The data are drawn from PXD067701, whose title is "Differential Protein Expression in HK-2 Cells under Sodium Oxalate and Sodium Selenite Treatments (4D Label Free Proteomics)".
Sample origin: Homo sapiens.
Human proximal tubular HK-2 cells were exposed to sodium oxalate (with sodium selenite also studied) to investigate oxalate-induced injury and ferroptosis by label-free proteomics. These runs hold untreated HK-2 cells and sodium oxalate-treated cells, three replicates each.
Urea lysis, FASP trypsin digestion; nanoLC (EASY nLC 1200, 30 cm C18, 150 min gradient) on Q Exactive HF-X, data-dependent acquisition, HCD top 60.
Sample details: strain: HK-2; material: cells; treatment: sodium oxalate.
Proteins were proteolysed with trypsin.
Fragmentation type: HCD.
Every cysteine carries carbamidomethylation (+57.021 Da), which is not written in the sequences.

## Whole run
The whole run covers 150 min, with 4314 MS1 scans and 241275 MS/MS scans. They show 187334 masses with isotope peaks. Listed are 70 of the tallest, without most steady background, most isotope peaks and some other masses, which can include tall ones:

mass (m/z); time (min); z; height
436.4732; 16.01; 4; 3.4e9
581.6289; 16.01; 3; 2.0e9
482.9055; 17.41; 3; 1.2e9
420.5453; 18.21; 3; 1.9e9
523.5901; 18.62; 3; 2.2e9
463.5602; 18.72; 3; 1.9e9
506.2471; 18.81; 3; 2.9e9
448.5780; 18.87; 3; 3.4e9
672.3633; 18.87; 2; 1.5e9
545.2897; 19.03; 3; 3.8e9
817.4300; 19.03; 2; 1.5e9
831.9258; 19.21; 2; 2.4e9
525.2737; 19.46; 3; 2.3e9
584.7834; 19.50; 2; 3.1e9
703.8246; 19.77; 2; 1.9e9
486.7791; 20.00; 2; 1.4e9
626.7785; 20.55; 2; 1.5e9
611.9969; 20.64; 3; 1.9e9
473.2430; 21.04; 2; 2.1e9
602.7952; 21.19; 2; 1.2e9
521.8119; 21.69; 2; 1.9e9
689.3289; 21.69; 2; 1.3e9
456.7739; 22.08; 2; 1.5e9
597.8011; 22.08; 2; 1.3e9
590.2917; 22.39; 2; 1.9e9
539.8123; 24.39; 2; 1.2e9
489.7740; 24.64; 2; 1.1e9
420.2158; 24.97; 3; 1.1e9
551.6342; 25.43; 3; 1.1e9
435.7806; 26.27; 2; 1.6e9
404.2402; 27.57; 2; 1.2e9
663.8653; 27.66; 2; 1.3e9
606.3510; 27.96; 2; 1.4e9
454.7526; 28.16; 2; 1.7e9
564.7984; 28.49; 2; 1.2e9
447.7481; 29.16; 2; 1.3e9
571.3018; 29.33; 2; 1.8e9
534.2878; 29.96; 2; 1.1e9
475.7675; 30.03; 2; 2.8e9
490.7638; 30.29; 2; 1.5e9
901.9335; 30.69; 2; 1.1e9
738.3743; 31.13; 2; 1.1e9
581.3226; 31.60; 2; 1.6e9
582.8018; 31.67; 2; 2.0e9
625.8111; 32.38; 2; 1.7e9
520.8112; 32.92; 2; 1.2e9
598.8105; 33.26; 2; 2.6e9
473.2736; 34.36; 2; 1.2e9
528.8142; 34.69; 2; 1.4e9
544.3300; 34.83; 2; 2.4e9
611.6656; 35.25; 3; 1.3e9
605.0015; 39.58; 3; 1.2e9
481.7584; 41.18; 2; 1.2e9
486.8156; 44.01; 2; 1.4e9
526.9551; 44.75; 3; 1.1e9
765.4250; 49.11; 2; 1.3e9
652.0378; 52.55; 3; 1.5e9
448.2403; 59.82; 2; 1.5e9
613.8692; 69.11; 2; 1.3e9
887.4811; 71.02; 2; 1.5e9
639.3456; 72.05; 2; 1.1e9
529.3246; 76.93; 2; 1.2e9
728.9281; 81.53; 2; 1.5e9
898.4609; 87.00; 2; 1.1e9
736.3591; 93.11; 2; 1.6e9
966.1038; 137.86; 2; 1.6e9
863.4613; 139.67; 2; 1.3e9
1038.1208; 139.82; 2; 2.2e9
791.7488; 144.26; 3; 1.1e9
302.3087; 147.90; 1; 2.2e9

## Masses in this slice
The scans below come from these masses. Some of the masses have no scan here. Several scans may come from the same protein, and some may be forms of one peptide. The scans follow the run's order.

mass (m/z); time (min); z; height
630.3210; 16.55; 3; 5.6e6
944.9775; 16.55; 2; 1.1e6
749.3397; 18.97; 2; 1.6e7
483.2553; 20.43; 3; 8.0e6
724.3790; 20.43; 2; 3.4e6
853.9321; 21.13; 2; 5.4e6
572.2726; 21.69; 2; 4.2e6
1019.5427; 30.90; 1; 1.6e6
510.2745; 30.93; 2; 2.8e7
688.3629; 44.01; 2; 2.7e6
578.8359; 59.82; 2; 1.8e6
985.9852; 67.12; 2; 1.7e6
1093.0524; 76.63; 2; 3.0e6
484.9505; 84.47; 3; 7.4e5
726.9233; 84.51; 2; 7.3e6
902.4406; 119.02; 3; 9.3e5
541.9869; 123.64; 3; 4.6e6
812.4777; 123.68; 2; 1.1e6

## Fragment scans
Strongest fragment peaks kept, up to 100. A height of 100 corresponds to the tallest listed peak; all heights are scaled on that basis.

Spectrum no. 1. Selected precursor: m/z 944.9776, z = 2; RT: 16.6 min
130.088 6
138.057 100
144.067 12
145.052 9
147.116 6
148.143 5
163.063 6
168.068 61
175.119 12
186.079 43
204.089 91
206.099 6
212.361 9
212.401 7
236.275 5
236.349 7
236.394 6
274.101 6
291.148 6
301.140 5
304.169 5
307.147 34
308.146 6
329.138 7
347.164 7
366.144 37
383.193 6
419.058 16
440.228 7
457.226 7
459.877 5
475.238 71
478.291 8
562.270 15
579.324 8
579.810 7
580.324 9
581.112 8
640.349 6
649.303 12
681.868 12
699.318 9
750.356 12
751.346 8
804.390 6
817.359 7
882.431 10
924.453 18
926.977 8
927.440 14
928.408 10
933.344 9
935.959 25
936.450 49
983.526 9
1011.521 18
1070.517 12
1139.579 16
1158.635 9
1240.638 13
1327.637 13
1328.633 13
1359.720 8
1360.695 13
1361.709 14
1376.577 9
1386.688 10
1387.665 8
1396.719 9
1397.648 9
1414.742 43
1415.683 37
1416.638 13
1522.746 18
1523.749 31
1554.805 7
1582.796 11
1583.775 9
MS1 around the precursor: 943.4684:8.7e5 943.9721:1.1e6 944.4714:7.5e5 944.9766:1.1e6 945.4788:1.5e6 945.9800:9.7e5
Leading candidate: RGPEVTSQGVQTSSPACK (prob. 99%)
From: Ataxin-2 (ATXN2, Q99700)
Annotated peaks: {"y1-NH3": 130.088, "y1": 147.116, "y2": 307.147, "int GPEV": 383.193, "b4": 440.228, "y4-H2O": 457.226, "y4": 475.238, "y5": 562.270, "b6": 640.349, "y6": 649.303, "y7": 750.356, "p-H2O 2+": 935.959, "p-NH3 2+": 936.450, "b10": 1011.521, "b11": 1139.579, "b12": 1240.638, "b14-H2O": 1396.719, "b14-NH3": 1397.648, "a16": 1554.805, "b16": 1582.796}

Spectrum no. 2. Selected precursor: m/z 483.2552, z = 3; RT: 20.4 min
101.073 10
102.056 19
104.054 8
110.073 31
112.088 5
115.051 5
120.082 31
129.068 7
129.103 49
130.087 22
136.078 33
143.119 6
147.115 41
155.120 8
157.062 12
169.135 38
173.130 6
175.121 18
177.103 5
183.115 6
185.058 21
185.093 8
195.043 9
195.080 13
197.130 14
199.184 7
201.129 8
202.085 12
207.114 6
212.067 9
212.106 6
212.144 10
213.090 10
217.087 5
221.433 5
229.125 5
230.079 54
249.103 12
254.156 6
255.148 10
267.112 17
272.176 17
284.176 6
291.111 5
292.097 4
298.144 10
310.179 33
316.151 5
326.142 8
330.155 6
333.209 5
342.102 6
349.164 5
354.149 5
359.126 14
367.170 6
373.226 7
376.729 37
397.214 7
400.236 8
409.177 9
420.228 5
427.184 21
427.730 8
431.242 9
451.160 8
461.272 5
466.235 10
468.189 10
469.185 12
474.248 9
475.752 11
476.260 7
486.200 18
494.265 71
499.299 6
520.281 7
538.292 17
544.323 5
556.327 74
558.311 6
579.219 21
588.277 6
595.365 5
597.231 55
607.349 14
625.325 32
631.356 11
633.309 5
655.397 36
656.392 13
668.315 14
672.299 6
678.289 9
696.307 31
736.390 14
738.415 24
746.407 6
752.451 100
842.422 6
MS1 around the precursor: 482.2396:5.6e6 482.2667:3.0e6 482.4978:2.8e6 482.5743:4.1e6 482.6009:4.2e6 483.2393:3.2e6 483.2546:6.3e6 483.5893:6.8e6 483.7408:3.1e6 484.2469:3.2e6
Leading candidate: EHSDQVPVGNIPR (prob. 99%)
From: DNA replication licensing factor MCM7 (MCM7, P33993)
Annotated peaks: {"immonium Q": 101.073, "a1": 102.056, "immonium H": 110.073, "immonium R-NH3": 112.088, "y1": 175.121, "b2-H2O": 249.103, "y2-NH3": 255.148, "b2": 267.112, "y2": 272.176, "b3": 354.149, "y7 2+": 376.729, "b4-H2O": 451.160, "int HSDQ": 468.189, "y5": 556.327, "b5-H2O": 579.219, "b5": 597.231, "y6": 655.397, "b6-H2O": 678.289, "b6": 696.307, "y7": 752.451}

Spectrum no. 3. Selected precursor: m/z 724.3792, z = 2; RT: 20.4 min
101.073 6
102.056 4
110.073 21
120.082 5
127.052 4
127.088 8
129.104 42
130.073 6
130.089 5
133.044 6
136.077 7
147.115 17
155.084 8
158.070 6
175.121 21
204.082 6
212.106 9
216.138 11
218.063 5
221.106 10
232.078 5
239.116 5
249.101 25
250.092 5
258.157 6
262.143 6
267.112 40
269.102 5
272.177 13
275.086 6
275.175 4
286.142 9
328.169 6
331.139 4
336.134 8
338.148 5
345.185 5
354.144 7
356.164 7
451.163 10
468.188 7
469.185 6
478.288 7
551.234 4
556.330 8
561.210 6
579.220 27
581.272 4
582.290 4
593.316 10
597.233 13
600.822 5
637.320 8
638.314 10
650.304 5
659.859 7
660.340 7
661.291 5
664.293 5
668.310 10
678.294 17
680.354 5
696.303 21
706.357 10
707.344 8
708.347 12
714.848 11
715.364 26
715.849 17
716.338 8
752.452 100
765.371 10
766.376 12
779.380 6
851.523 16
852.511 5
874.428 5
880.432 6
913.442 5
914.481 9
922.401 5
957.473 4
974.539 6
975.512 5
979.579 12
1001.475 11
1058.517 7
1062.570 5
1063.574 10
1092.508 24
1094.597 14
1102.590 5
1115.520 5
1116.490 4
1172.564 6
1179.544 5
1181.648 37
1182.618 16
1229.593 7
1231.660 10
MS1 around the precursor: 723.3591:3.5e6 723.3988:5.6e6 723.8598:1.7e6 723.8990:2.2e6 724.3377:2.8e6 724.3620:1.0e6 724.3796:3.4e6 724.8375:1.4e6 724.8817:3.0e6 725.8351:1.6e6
Same neutral mass as scan 2, in a different charge state and at about the same time. The peaks in common include scan 2's b2, b3, b5, b6, y1, y2, y5 and y7.
Leading candidate: EHSDQVPVGNIPR (prob. 99%)
From: DNA replication licensing factor MCM7 (MCM7, P33993)
Annotated peaks: {"immonium Q": 101.073, "a1": 102.056, "immonium H": 110.073, "y1": 175.121, "a2": 239.116, "b2-H2O": 249.101, "b2": 267.112, "y2": 272.177, "b3-H2O": 336.134, "b3": 354.144, "b4-H2O": 451.163, "int HSDQ": 468.188, "y5": 556.330, "b5-H2O": 579.220, "b5": 597.233, "b12 2+": 637.320, "y12 2+": 659.859, "a6": 668.310, "b6-H2O": 678.294, "b6": 696.303, "p-H2O 2+": 715.364, "y7": 752.452, "y8": 851.523, "b8-H2O": 874.428, "y9": 979.579, "y10": 1094.597, "y11": 1181.648}

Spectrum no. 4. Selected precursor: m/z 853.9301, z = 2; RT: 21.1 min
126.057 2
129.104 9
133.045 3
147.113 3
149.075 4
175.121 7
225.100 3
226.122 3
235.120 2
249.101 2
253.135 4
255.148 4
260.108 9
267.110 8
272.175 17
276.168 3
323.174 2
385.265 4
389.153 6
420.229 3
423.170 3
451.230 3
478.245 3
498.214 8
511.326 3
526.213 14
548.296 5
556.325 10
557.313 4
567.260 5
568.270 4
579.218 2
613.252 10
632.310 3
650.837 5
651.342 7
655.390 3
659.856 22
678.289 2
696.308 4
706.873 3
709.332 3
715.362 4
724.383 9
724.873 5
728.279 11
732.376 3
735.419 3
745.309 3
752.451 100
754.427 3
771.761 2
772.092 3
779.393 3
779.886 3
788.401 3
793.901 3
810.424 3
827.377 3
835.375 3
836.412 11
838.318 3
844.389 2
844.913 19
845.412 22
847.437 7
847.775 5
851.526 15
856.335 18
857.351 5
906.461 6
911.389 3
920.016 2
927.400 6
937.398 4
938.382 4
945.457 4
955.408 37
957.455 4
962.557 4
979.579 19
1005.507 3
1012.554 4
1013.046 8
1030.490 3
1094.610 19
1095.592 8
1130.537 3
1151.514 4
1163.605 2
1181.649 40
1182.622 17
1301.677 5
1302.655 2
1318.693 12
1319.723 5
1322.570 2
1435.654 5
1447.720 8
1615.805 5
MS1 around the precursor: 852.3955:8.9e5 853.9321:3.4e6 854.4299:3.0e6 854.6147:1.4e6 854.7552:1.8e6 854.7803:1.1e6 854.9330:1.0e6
Relative to scan 3, this peptide measures about 259.10 Da heavier. Recurring here: scan 3's y2, y5, y7, y8, y9, y10, y11 and y12 2+. Moved by the same mass: scan 3's b2 to 526.213 (b4 here), b3 to 613.252 (b5 here), b5 to 856.335 (b7 here), b6 to 955.408 (b8 here).
Leading candidate: MQEHSDQVPVGNIPR (prob. 99%)
From: DNA replication licensing factor MCM7 (MCM7, P33993)
Annotated peaks: {"y1": 175.121, "int HS": 225.100, "int EH-H2O": 249.101, "y2-NH3": 255.148, "b2": 260.108, "int EH": 267.110, "y2": 272.175, "y3": 385.265, "b3": 389.153, "a4": 498.214, "b4": 526.213, "y5": 556.325, "b10-H2O 2+": 567.260, "b5": 613.252, "y12-H2O 2+": 650.837, "y12-NH3 2+": 651.342, "y6": 655.390, "y12 2+": 659.856, "b13-H2O 2+": 709.332, "y13-H2O 2+": 715.362, "y13 2+": 724.383, "b6": 728.279, "y7-NH3": 735.419, "y7": 752.451, "y14-H2O 2+": 779.393, "y14-NH3 2+": 779.886, "y14 2+": 788.401, "b7-H2O": 838.318, "p-H2O 2+": 844.913, "p-NH3 2+": 845.412, "y8": 851.526, "b7": 856.335, "b8-H2O": 937.398, "b8-NH3": 938.382, "b8": 955.408, "y9-NH3": 962.557, "y9": 979.579, "y10": 1094.610, "b10": 1151.514, "y11-H2O": 1163.605, "y11": 1181.649, "y12-NH3": 1301.677, "y12": 1318.693, "b12": 1322.570, "b13": 1435.654, "y13": 1447.720}

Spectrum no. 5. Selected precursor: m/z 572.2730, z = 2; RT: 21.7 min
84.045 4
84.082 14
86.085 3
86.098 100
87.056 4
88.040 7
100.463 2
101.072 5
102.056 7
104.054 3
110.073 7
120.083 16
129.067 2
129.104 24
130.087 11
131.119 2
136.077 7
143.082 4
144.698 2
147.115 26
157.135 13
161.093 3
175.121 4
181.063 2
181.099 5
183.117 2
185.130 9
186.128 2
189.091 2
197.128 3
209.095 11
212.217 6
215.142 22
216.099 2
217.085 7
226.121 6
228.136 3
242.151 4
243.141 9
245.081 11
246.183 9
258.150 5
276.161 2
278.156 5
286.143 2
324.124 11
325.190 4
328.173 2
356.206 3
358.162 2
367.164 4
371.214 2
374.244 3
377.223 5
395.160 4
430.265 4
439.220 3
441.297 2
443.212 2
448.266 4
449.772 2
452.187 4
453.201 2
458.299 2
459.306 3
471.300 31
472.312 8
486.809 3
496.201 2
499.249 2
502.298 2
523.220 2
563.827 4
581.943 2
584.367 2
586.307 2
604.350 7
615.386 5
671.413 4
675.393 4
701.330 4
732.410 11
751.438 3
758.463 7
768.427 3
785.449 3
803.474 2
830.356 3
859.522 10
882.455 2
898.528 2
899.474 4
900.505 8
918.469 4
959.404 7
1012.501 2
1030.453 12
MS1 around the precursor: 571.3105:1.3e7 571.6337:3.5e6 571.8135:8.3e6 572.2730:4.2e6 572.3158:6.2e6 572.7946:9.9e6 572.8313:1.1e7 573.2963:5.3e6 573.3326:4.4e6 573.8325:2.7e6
Leading candidate: IAEEDFYEK (prob. 99%)
From: DNA replication licensing factor MCM7 (MCM7, P33993)
Annotated peaks: {"immonium E-H2O": 84.045, "immonium K-NH3": 84.082, "immonium L/I": 86.098, "immonium D": 88.040, "immonium E": 102.056, "immonium F": 120.083, "y1-H2O": 129.104, "y1-NH3": 130.087, "immonium Y": 136.077, "y1": 147.115, "a2": 157.135, "b2": 185.130, "y2-H2O": 258.150, "y2": 276.161, "y3": 439.220, "b4": 443.212, "y5": 701.330, "y6": 830.356, "y7": 959.404, "y8": 1030.453}

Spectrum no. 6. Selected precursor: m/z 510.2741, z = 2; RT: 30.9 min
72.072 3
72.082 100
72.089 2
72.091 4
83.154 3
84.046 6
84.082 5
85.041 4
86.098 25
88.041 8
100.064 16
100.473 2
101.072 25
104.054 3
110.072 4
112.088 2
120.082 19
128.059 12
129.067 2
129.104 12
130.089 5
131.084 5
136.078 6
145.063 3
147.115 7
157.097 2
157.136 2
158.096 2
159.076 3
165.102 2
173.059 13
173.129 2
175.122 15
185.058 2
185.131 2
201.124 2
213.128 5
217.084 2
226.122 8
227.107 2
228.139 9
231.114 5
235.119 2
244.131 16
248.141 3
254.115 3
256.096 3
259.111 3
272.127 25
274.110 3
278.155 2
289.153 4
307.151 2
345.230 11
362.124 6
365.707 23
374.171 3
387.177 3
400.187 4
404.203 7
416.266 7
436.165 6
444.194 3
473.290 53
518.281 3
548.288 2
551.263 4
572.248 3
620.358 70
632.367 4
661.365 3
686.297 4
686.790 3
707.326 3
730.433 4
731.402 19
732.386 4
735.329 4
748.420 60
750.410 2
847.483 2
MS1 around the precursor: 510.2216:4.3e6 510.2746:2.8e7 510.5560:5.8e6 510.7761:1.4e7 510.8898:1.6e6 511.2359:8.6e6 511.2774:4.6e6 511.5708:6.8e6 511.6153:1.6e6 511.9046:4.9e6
Leading candidate: DGVQFGAGIR (prob. 99%)
From: Sorting and assembly machinery component 50 homolog (SAMM50, Q9Y512)
Annotated peaks: {"immonium V": 72.082, "immonium Q-NH3": 84.046, "immonium L/I": 86.098, "a1": 88.041, "immonium Q": 101.072, "immonium R-NH3": 112.088, "immonium F": 120.082, "int GA": 129.067, "a2": 145.063, "y1-NH3": 158.096, "b2": 173.059, "y1": 175.122, "int VQ": 228.139, "a3": 244.131, "b3-H2O": 254.115, "b3": 272.127, "y3": 345.230, "b4": 400.187, "y4": 416.266, "y5": 473.290, "y6": 620.358, "y7-NH3": 731.402, "y7": 748.420, "y8": 847.483}

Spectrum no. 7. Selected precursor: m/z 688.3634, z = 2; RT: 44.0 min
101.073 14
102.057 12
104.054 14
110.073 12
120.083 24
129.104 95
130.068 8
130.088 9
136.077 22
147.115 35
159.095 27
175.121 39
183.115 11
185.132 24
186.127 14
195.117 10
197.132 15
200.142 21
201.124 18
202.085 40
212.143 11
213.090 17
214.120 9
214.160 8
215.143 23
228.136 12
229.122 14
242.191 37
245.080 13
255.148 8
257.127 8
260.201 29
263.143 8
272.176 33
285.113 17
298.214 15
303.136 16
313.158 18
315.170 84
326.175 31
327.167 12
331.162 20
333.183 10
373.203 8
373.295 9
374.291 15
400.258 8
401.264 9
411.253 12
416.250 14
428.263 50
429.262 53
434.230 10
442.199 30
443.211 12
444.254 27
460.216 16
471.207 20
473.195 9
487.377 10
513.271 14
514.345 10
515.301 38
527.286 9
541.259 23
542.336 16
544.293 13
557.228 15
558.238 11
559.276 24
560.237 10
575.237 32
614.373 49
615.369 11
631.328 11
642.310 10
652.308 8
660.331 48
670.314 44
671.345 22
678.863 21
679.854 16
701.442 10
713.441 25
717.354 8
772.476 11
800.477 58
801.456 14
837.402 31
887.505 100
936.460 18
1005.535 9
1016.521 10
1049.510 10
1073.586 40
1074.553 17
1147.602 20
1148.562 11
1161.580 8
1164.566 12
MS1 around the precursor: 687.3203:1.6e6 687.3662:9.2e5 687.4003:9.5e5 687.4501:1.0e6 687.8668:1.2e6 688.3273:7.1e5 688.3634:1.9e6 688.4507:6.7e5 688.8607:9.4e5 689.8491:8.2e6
Leading candidate: SGGTWSSVVSGVPR (prob. 99%)
From: Ataxin-2 (ATXN2, Q99700)
Annotated peaks: {"immonium W": 159.095, "y1": 175.121, "b3": 202.085, "y2-NH3": 255.148, "y2": 272.176, "b4": 303.136, "y4": 428.263, "y9 2+": 444.254, "b5-H2O": 471.207, "y5": 515.301, "b6-H2O": 558.238, "y6": 614.373, "p-NH3 2+": 679.854, "y7": 713.441, "y8": 800.477, "y9": 887.505, "y10": 1073.586}

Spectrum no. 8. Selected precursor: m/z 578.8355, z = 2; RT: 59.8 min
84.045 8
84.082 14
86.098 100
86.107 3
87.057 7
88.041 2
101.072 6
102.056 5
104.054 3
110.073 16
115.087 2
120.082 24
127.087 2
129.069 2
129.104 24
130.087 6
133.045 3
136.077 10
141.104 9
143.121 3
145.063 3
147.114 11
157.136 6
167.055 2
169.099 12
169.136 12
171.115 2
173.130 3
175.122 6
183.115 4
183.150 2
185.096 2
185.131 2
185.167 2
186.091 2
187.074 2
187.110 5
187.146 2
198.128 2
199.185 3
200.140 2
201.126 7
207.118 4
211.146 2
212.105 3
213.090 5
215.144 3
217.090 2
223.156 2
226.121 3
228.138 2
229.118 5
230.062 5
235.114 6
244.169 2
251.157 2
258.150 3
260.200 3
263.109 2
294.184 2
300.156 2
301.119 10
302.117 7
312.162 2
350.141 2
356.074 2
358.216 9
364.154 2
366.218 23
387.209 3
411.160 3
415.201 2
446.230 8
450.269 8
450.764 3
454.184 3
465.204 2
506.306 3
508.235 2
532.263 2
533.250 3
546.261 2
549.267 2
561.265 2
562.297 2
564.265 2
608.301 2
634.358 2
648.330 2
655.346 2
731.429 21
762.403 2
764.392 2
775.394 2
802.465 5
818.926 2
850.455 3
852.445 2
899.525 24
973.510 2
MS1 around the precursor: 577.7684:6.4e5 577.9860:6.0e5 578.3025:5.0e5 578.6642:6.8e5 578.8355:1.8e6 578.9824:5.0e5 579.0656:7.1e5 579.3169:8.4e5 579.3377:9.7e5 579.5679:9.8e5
Leading candidate: SGLPAPQFAIR (prob. 99%)
From: WD repeat-containing protein 11 (WDR11, Q9BZH6)
Annotated peaks: {"immonium Q-NH3": 84.045, "immonium L/I": 86.098, "immonium Q": 101.072, "immonium F": 120.082, "b2": 145.063, "y1": 175.122, "b3": 258.150, "y6 2+": 366.218, "y8 2+": 450.269, "y4": 506.306, "y6": 731.429, "y7": 802.465, "b9-NH3": 852.445, "y8": 899.525}

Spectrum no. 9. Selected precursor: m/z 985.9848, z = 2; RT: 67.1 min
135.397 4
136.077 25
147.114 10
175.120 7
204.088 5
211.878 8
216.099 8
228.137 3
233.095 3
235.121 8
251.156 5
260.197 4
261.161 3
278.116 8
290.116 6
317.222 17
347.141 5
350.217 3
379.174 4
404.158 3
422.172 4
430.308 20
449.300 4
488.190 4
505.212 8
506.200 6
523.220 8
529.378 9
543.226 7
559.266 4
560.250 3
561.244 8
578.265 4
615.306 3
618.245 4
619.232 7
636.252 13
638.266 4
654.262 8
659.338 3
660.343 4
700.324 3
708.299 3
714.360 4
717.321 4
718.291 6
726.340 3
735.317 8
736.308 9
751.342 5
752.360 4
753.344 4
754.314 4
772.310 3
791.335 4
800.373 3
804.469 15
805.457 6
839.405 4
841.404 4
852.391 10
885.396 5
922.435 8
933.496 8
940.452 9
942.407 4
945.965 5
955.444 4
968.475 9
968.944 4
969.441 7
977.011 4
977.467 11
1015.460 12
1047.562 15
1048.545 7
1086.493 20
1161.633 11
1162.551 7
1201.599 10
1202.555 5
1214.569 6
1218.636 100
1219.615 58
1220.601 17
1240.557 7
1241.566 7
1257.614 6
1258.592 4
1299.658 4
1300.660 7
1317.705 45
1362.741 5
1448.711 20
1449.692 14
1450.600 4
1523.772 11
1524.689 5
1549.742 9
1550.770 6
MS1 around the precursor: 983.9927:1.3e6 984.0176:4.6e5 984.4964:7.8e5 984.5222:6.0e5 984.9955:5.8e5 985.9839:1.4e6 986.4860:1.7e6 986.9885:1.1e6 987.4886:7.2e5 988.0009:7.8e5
Leading candidate: GSYNTMVGNNEGSMVLGLK (prob. 99%)
From: Sorting and assembly machinery component 50 homolog (SAMM50, Q9Y512)
Annotated peaks: {"immonium Y": 136.077, "y1": 147.114, "int NT": 216.099, "y2": 260.197, "int YN": 278.116, "b3-H2O": 290.116, "y3": 317.222, "int NTM": 347.141, "b4-H2O": 404.158, "b4": 422.172, "y4": 430.308, "b5-H2O": 505.212, "b5-NH3": 506.200, "b5": 523.220, "y5": 529.378, "b6-H2O": 636.252, "b6": 654.262, "y13 2+": 659.338, "b7-H2O": 735.317, "b7-NH3": 736.308, "b7": 753.344, "y8": 804.469, "y9": 933.496, "p-NH3 2+": 977.467, "y10": 1047.562, "y12-NH3": 1201.599, "y12": 1218.636, "y13-H2O": 1299.658, "y13-NH3": 1300.660, "y13": 1317.705, "y14": 1448.711}

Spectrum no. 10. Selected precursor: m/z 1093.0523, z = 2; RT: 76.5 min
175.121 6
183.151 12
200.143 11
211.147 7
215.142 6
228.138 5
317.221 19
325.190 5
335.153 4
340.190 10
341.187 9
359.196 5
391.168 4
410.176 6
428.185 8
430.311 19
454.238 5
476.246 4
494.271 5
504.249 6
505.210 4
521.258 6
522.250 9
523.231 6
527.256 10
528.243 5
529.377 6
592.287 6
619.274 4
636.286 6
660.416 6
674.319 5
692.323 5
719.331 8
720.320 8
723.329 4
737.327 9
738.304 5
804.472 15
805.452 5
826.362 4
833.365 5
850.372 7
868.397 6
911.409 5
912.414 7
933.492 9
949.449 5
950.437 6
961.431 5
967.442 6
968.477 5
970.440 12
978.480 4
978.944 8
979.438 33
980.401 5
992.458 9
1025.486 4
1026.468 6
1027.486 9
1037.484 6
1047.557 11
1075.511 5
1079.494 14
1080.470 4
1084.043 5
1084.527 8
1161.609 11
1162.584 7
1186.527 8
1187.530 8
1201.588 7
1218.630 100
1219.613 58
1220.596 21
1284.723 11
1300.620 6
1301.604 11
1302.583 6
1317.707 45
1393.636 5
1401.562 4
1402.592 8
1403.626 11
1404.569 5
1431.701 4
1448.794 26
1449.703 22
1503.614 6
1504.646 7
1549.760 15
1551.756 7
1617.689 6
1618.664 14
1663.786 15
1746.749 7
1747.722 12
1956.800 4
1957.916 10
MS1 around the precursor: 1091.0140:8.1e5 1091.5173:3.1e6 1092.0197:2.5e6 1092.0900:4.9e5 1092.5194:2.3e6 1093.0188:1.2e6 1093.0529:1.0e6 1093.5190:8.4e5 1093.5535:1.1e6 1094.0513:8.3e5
Compared with scan 9, this peptide measures about 214.13 Da heavier. Recurring here: that scan's y3, y4, y5, y8, y9, y10, y12 and y13. Moved by the same mass: scan 9's b6 to 868.397 (b8 here).
Leading candidate: LTGSYNTMVGNNEGSMVLGLK (prob. 99%)
From: Sorting and assembly machinery component 50 homolog (SAMM50, Q9Y512)
Annotated peaks: {"b2": 215.142, "y3": 317.221, "b4-H2O": 341.187, "b4": 359.196, "y4": 430.311, "b5-H2O": 504.249, "b5": 522.250, "y5": 529.377, "b6-NH3": 619.274, "b6": 636.286, "y6": 660.416, "b7-H2O": 719.331, "b7-NH3": 720.320, "y8": 804.472, "b8-H2O": 850.372, "b8": 868.397, "y9": 933.492, "b9-H2O": 949.449, "b9-NH3": 950.437, "b9": 967.442, "y20-H2O 2+": 1027.486, "y10": 1047.557, "p-H2O 2+": 1084.043, "p-NH3 2+": 1084.527, "y11": 1161.609, "y12-NH3": 1201.588, "y12": 1218.630, "y13": 1317.707, "y14-NH3": 1431.701, "y15": 1549.760, "y16": 1663.786}
Likely co-fragmented peptide: NLPIENTTDCLSTMASVCR [z=2] - y1 175.121, b2 228.138, b3 325.190, y2 335.153, y4 521.258, y6 723.329, y8 911.409

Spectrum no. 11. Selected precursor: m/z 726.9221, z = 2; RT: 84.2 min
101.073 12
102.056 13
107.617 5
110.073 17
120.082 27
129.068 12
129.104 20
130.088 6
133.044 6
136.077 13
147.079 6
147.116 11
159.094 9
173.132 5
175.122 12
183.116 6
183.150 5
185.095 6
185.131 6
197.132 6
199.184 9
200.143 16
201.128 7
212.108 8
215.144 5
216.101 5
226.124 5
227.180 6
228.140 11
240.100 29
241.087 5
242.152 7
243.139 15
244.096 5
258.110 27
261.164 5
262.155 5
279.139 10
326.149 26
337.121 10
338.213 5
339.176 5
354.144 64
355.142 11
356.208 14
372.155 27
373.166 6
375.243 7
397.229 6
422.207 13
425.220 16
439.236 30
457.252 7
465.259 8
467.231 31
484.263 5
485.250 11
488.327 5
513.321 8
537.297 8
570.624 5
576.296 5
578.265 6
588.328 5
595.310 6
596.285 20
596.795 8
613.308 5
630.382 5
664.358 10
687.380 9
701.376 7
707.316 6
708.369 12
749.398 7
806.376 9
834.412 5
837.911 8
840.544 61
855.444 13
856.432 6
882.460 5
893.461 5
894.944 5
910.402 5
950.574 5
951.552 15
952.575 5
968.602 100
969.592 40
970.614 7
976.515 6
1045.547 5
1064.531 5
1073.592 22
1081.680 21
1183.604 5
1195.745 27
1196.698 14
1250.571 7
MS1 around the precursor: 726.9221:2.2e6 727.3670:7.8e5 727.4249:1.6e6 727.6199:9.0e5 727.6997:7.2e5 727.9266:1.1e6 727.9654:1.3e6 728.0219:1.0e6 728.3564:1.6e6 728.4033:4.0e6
Leading candidate: EQNIQLPAALLSR (prob. 99%)
From: DNA replication licensing factor MCM7 (MCM7, P33993)
Annotated peaks: {"immonium Q": 101.073, "a1": 102.056, "y1": 175.122, "b2-H2O": 240.100, "b2-NH3": 241.087, "b2": 258.110, "y2": 262.155, "b3-H2O": 354.144, "b3": 372.155, "y3": 375.243, "b4-H2O": 467.231, "b4": 485.250, "y4": 488.327, "b5-NH3": 596.285, "b5": 613.308, "b6-H2O": 708.369, "y8": 840.544, "y9-H2O": 950.574, "y9": 968.602, "y10": 1081.680, "y11": 1195.745}

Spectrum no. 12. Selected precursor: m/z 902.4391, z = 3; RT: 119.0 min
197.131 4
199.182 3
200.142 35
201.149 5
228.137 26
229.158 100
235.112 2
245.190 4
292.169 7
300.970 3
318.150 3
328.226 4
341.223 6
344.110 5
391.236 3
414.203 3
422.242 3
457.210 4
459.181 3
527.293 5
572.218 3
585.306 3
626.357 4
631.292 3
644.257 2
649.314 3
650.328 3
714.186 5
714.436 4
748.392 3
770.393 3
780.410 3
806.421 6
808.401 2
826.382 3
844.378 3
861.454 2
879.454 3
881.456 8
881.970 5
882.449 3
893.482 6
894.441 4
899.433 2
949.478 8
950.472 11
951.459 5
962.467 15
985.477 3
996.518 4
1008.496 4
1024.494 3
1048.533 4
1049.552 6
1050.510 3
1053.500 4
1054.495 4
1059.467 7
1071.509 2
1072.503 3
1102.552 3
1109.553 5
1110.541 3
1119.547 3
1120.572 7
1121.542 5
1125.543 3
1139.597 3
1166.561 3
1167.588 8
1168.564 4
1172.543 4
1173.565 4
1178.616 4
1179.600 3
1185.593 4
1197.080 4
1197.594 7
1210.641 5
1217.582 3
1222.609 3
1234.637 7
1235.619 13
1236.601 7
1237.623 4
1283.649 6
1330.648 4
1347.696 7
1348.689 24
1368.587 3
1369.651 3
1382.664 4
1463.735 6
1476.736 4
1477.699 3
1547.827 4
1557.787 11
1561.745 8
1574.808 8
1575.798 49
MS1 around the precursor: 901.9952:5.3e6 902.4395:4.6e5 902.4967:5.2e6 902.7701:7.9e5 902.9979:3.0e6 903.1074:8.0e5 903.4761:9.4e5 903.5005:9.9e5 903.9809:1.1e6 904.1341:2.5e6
Leading candidate: DKLSNPLDICYDVLCENAYFQK (prob. 90%)
From: WD repeat-containing protein 11 (WDR11, Q9BZH6)
Annotated peaks: {"y3": 422.242, "y4": 585.306, "y6": 770.393, "y7": 899.433, "y8": 1059.467, "y9": 1172.543}

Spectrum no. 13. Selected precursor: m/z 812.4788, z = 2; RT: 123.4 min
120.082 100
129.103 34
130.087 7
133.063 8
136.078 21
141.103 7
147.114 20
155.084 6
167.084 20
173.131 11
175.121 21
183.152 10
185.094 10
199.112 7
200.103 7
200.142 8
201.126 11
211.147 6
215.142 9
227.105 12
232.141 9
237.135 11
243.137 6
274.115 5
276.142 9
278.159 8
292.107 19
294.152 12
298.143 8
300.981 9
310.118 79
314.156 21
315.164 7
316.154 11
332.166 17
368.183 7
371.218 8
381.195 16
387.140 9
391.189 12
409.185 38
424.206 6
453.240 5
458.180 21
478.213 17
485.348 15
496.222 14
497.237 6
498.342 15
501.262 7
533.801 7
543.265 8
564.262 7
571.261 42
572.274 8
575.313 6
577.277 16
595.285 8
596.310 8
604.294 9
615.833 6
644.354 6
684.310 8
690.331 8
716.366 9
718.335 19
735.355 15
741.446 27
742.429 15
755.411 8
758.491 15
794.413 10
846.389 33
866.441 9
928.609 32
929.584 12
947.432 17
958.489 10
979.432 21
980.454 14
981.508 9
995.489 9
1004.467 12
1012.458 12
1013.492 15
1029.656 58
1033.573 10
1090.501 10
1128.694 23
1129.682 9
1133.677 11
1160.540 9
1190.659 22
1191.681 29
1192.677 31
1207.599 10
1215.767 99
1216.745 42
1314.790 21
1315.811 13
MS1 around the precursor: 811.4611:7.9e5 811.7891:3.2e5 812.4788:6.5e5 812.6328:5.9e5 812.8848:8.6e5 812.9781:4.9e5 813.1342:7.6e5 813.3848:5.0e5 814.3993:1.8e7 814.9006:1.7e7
Leading candidate: GDHVSVTGIFLPILR (prob. 99%)
From: DNA replication licensing factor MCM7 (MCM7, P33993)
Annotated peaks: {"immonium F": 120.082, "y1": 175.121, "b3-H2O": 292.107, "b3": 310.118, "b8-H2O 2+": 368.183, "b4": 409.185, "b5-H2O": 478.213, "b5": 496.222, "y4": 498.342, "b6-H2O": 577.277, "b6": 595.285, "b8-H2O": 735.355, "y6": 758.491, "b9": 866.441, "y8": 928.609, "b10-H2O": 995.489, "b10": 1013.492, "y9": 1029.656, "y10": 1128.694, "y11": 1215.767, "y12": 1314.790}

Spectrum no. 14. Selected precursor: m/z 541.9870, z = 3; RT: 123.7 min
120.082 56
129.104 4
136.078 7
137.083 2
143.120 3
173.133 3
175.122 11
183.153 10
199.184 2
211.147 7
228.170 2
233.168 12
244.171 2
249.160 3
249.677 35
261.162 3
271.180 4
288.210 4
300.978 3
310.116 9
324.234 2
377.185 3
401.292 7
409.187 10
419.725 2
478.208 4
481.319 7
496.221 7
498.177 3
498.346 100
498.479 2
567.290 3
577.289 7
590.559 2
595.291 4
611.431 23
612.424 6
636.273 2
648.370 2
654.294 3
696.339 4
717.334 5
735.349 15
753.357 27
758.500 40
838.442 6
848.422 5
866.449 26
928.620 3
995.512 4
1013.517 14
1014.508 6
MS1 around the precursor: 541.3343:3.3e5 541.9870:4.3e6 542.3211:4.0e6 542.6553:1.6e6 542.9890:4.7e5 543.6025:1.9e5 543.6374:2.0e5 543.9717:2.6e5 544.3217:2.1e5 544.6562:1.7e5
The same neutral mass as scan 13, in a different charge state and at about the same time. Recurring here: that scan's b3, b4, b5, b6, b9, y1, y4 and y6.
Leading candidate: GDHVSVTGIFLPILR (prob. 99%)
From: DNA replication licensing factor MCM7 (MCM7, P33993)
Annotated peaks: {"immonium F": 120.082, "y1": 175.122, "int LP-CO": 183.153, "int LP": 211.147, "int IF-CO": 233.168, "y4 2+": 249.677, "int IF": 261.162, "y2-NH3": 271.180, "y2": 288.210, "b3": 310.116, "int LPI": 324.234, "b8 2+": 377.185, "y3": 401.292, "b4": 409.187, "b5-H2O": 478.208, "y4-NH3": 481.319, "b5": 496.221, "y4": 498.346, "b6": 595.291, "y5": 611.431, "b7": 696.339, "b8-H2O": 735.349, "b8": 753.357, "y6": 758.500, "b9": 866.449, "b10-H2O": 995.512, "b10": 1013.517}

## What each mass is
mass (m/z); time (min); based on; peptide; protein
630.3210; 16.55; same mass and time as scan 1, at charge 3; RGPEVTSQGVQTSSPACK; ATXN2
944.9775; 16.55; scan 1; RGPEVTSQGVQTSSPACK; ATXN2
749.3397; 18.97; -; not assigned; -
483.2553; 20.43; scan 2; EHSDQVPVGNIPR; MCM7
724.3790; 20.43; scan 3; EHSDQVPVGNIPR; MCM7
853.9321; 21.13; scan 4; MQEHSDQVPVGNIPR; MCM7
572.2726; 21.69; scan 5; IAEEDFYEK; MCM7
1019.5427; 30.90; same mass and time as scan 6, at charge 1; DGVQFGAGIR; SAMM50
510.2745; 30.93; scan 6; DGVQFGAGIR; SAMM50
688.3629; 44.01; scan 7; SGGTWSSVVSGVPR; ATXN2
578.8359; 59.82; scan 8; SGLPAPQFAIR; WDR11
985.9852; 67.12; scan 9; GSYNTMVGNNEGSMVLGLK; SAMM50
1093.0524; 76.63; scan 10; LTGSYNTMVGNNEGSMVLGLK; SAMM50
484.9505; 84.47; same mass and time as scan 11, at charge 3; EQNIQLPAALLSR; MCM7
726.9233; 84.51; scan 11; EQNIQLPAALLSR; MCM7
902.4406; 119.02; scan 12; DKLSNPLDICYDVLCENAYFQK; WDR11
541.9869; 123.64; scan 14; GDHVSVTGIFLPILR; MCM7
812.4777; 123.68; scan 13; GDHVSVTGIFLPILR; MCM7

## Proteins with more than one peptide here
- Scans 1 and 7: 2 peptides of Ataxin-2 (ATXN2, Q99700). These scans cover residues 669-682 and 876-893 of its 1313 residues.
- Scans 2, 3, 4, 5, 11, 13 and 14: 5 peptides of DNA replication licensing factor MCM7 (MCM7, P33993). These scans cover residues 237-251, 268-282, 327-335 and 502-514 of its 719 residues.
- Scans 6, 9 and 10: 3 peptides of Sorting and assembly machinery component 50 homolog (SAMM50, Q9Y512). These scans cover residues 128-148 and 458-467 of its 469 residues.
- Scans 8 and 12: 2 peptides of WD repeat-containing protein 11 (WDR11, Q9BZH6). These scans cover residues 461-471 and 957-978 of its 1224 residues.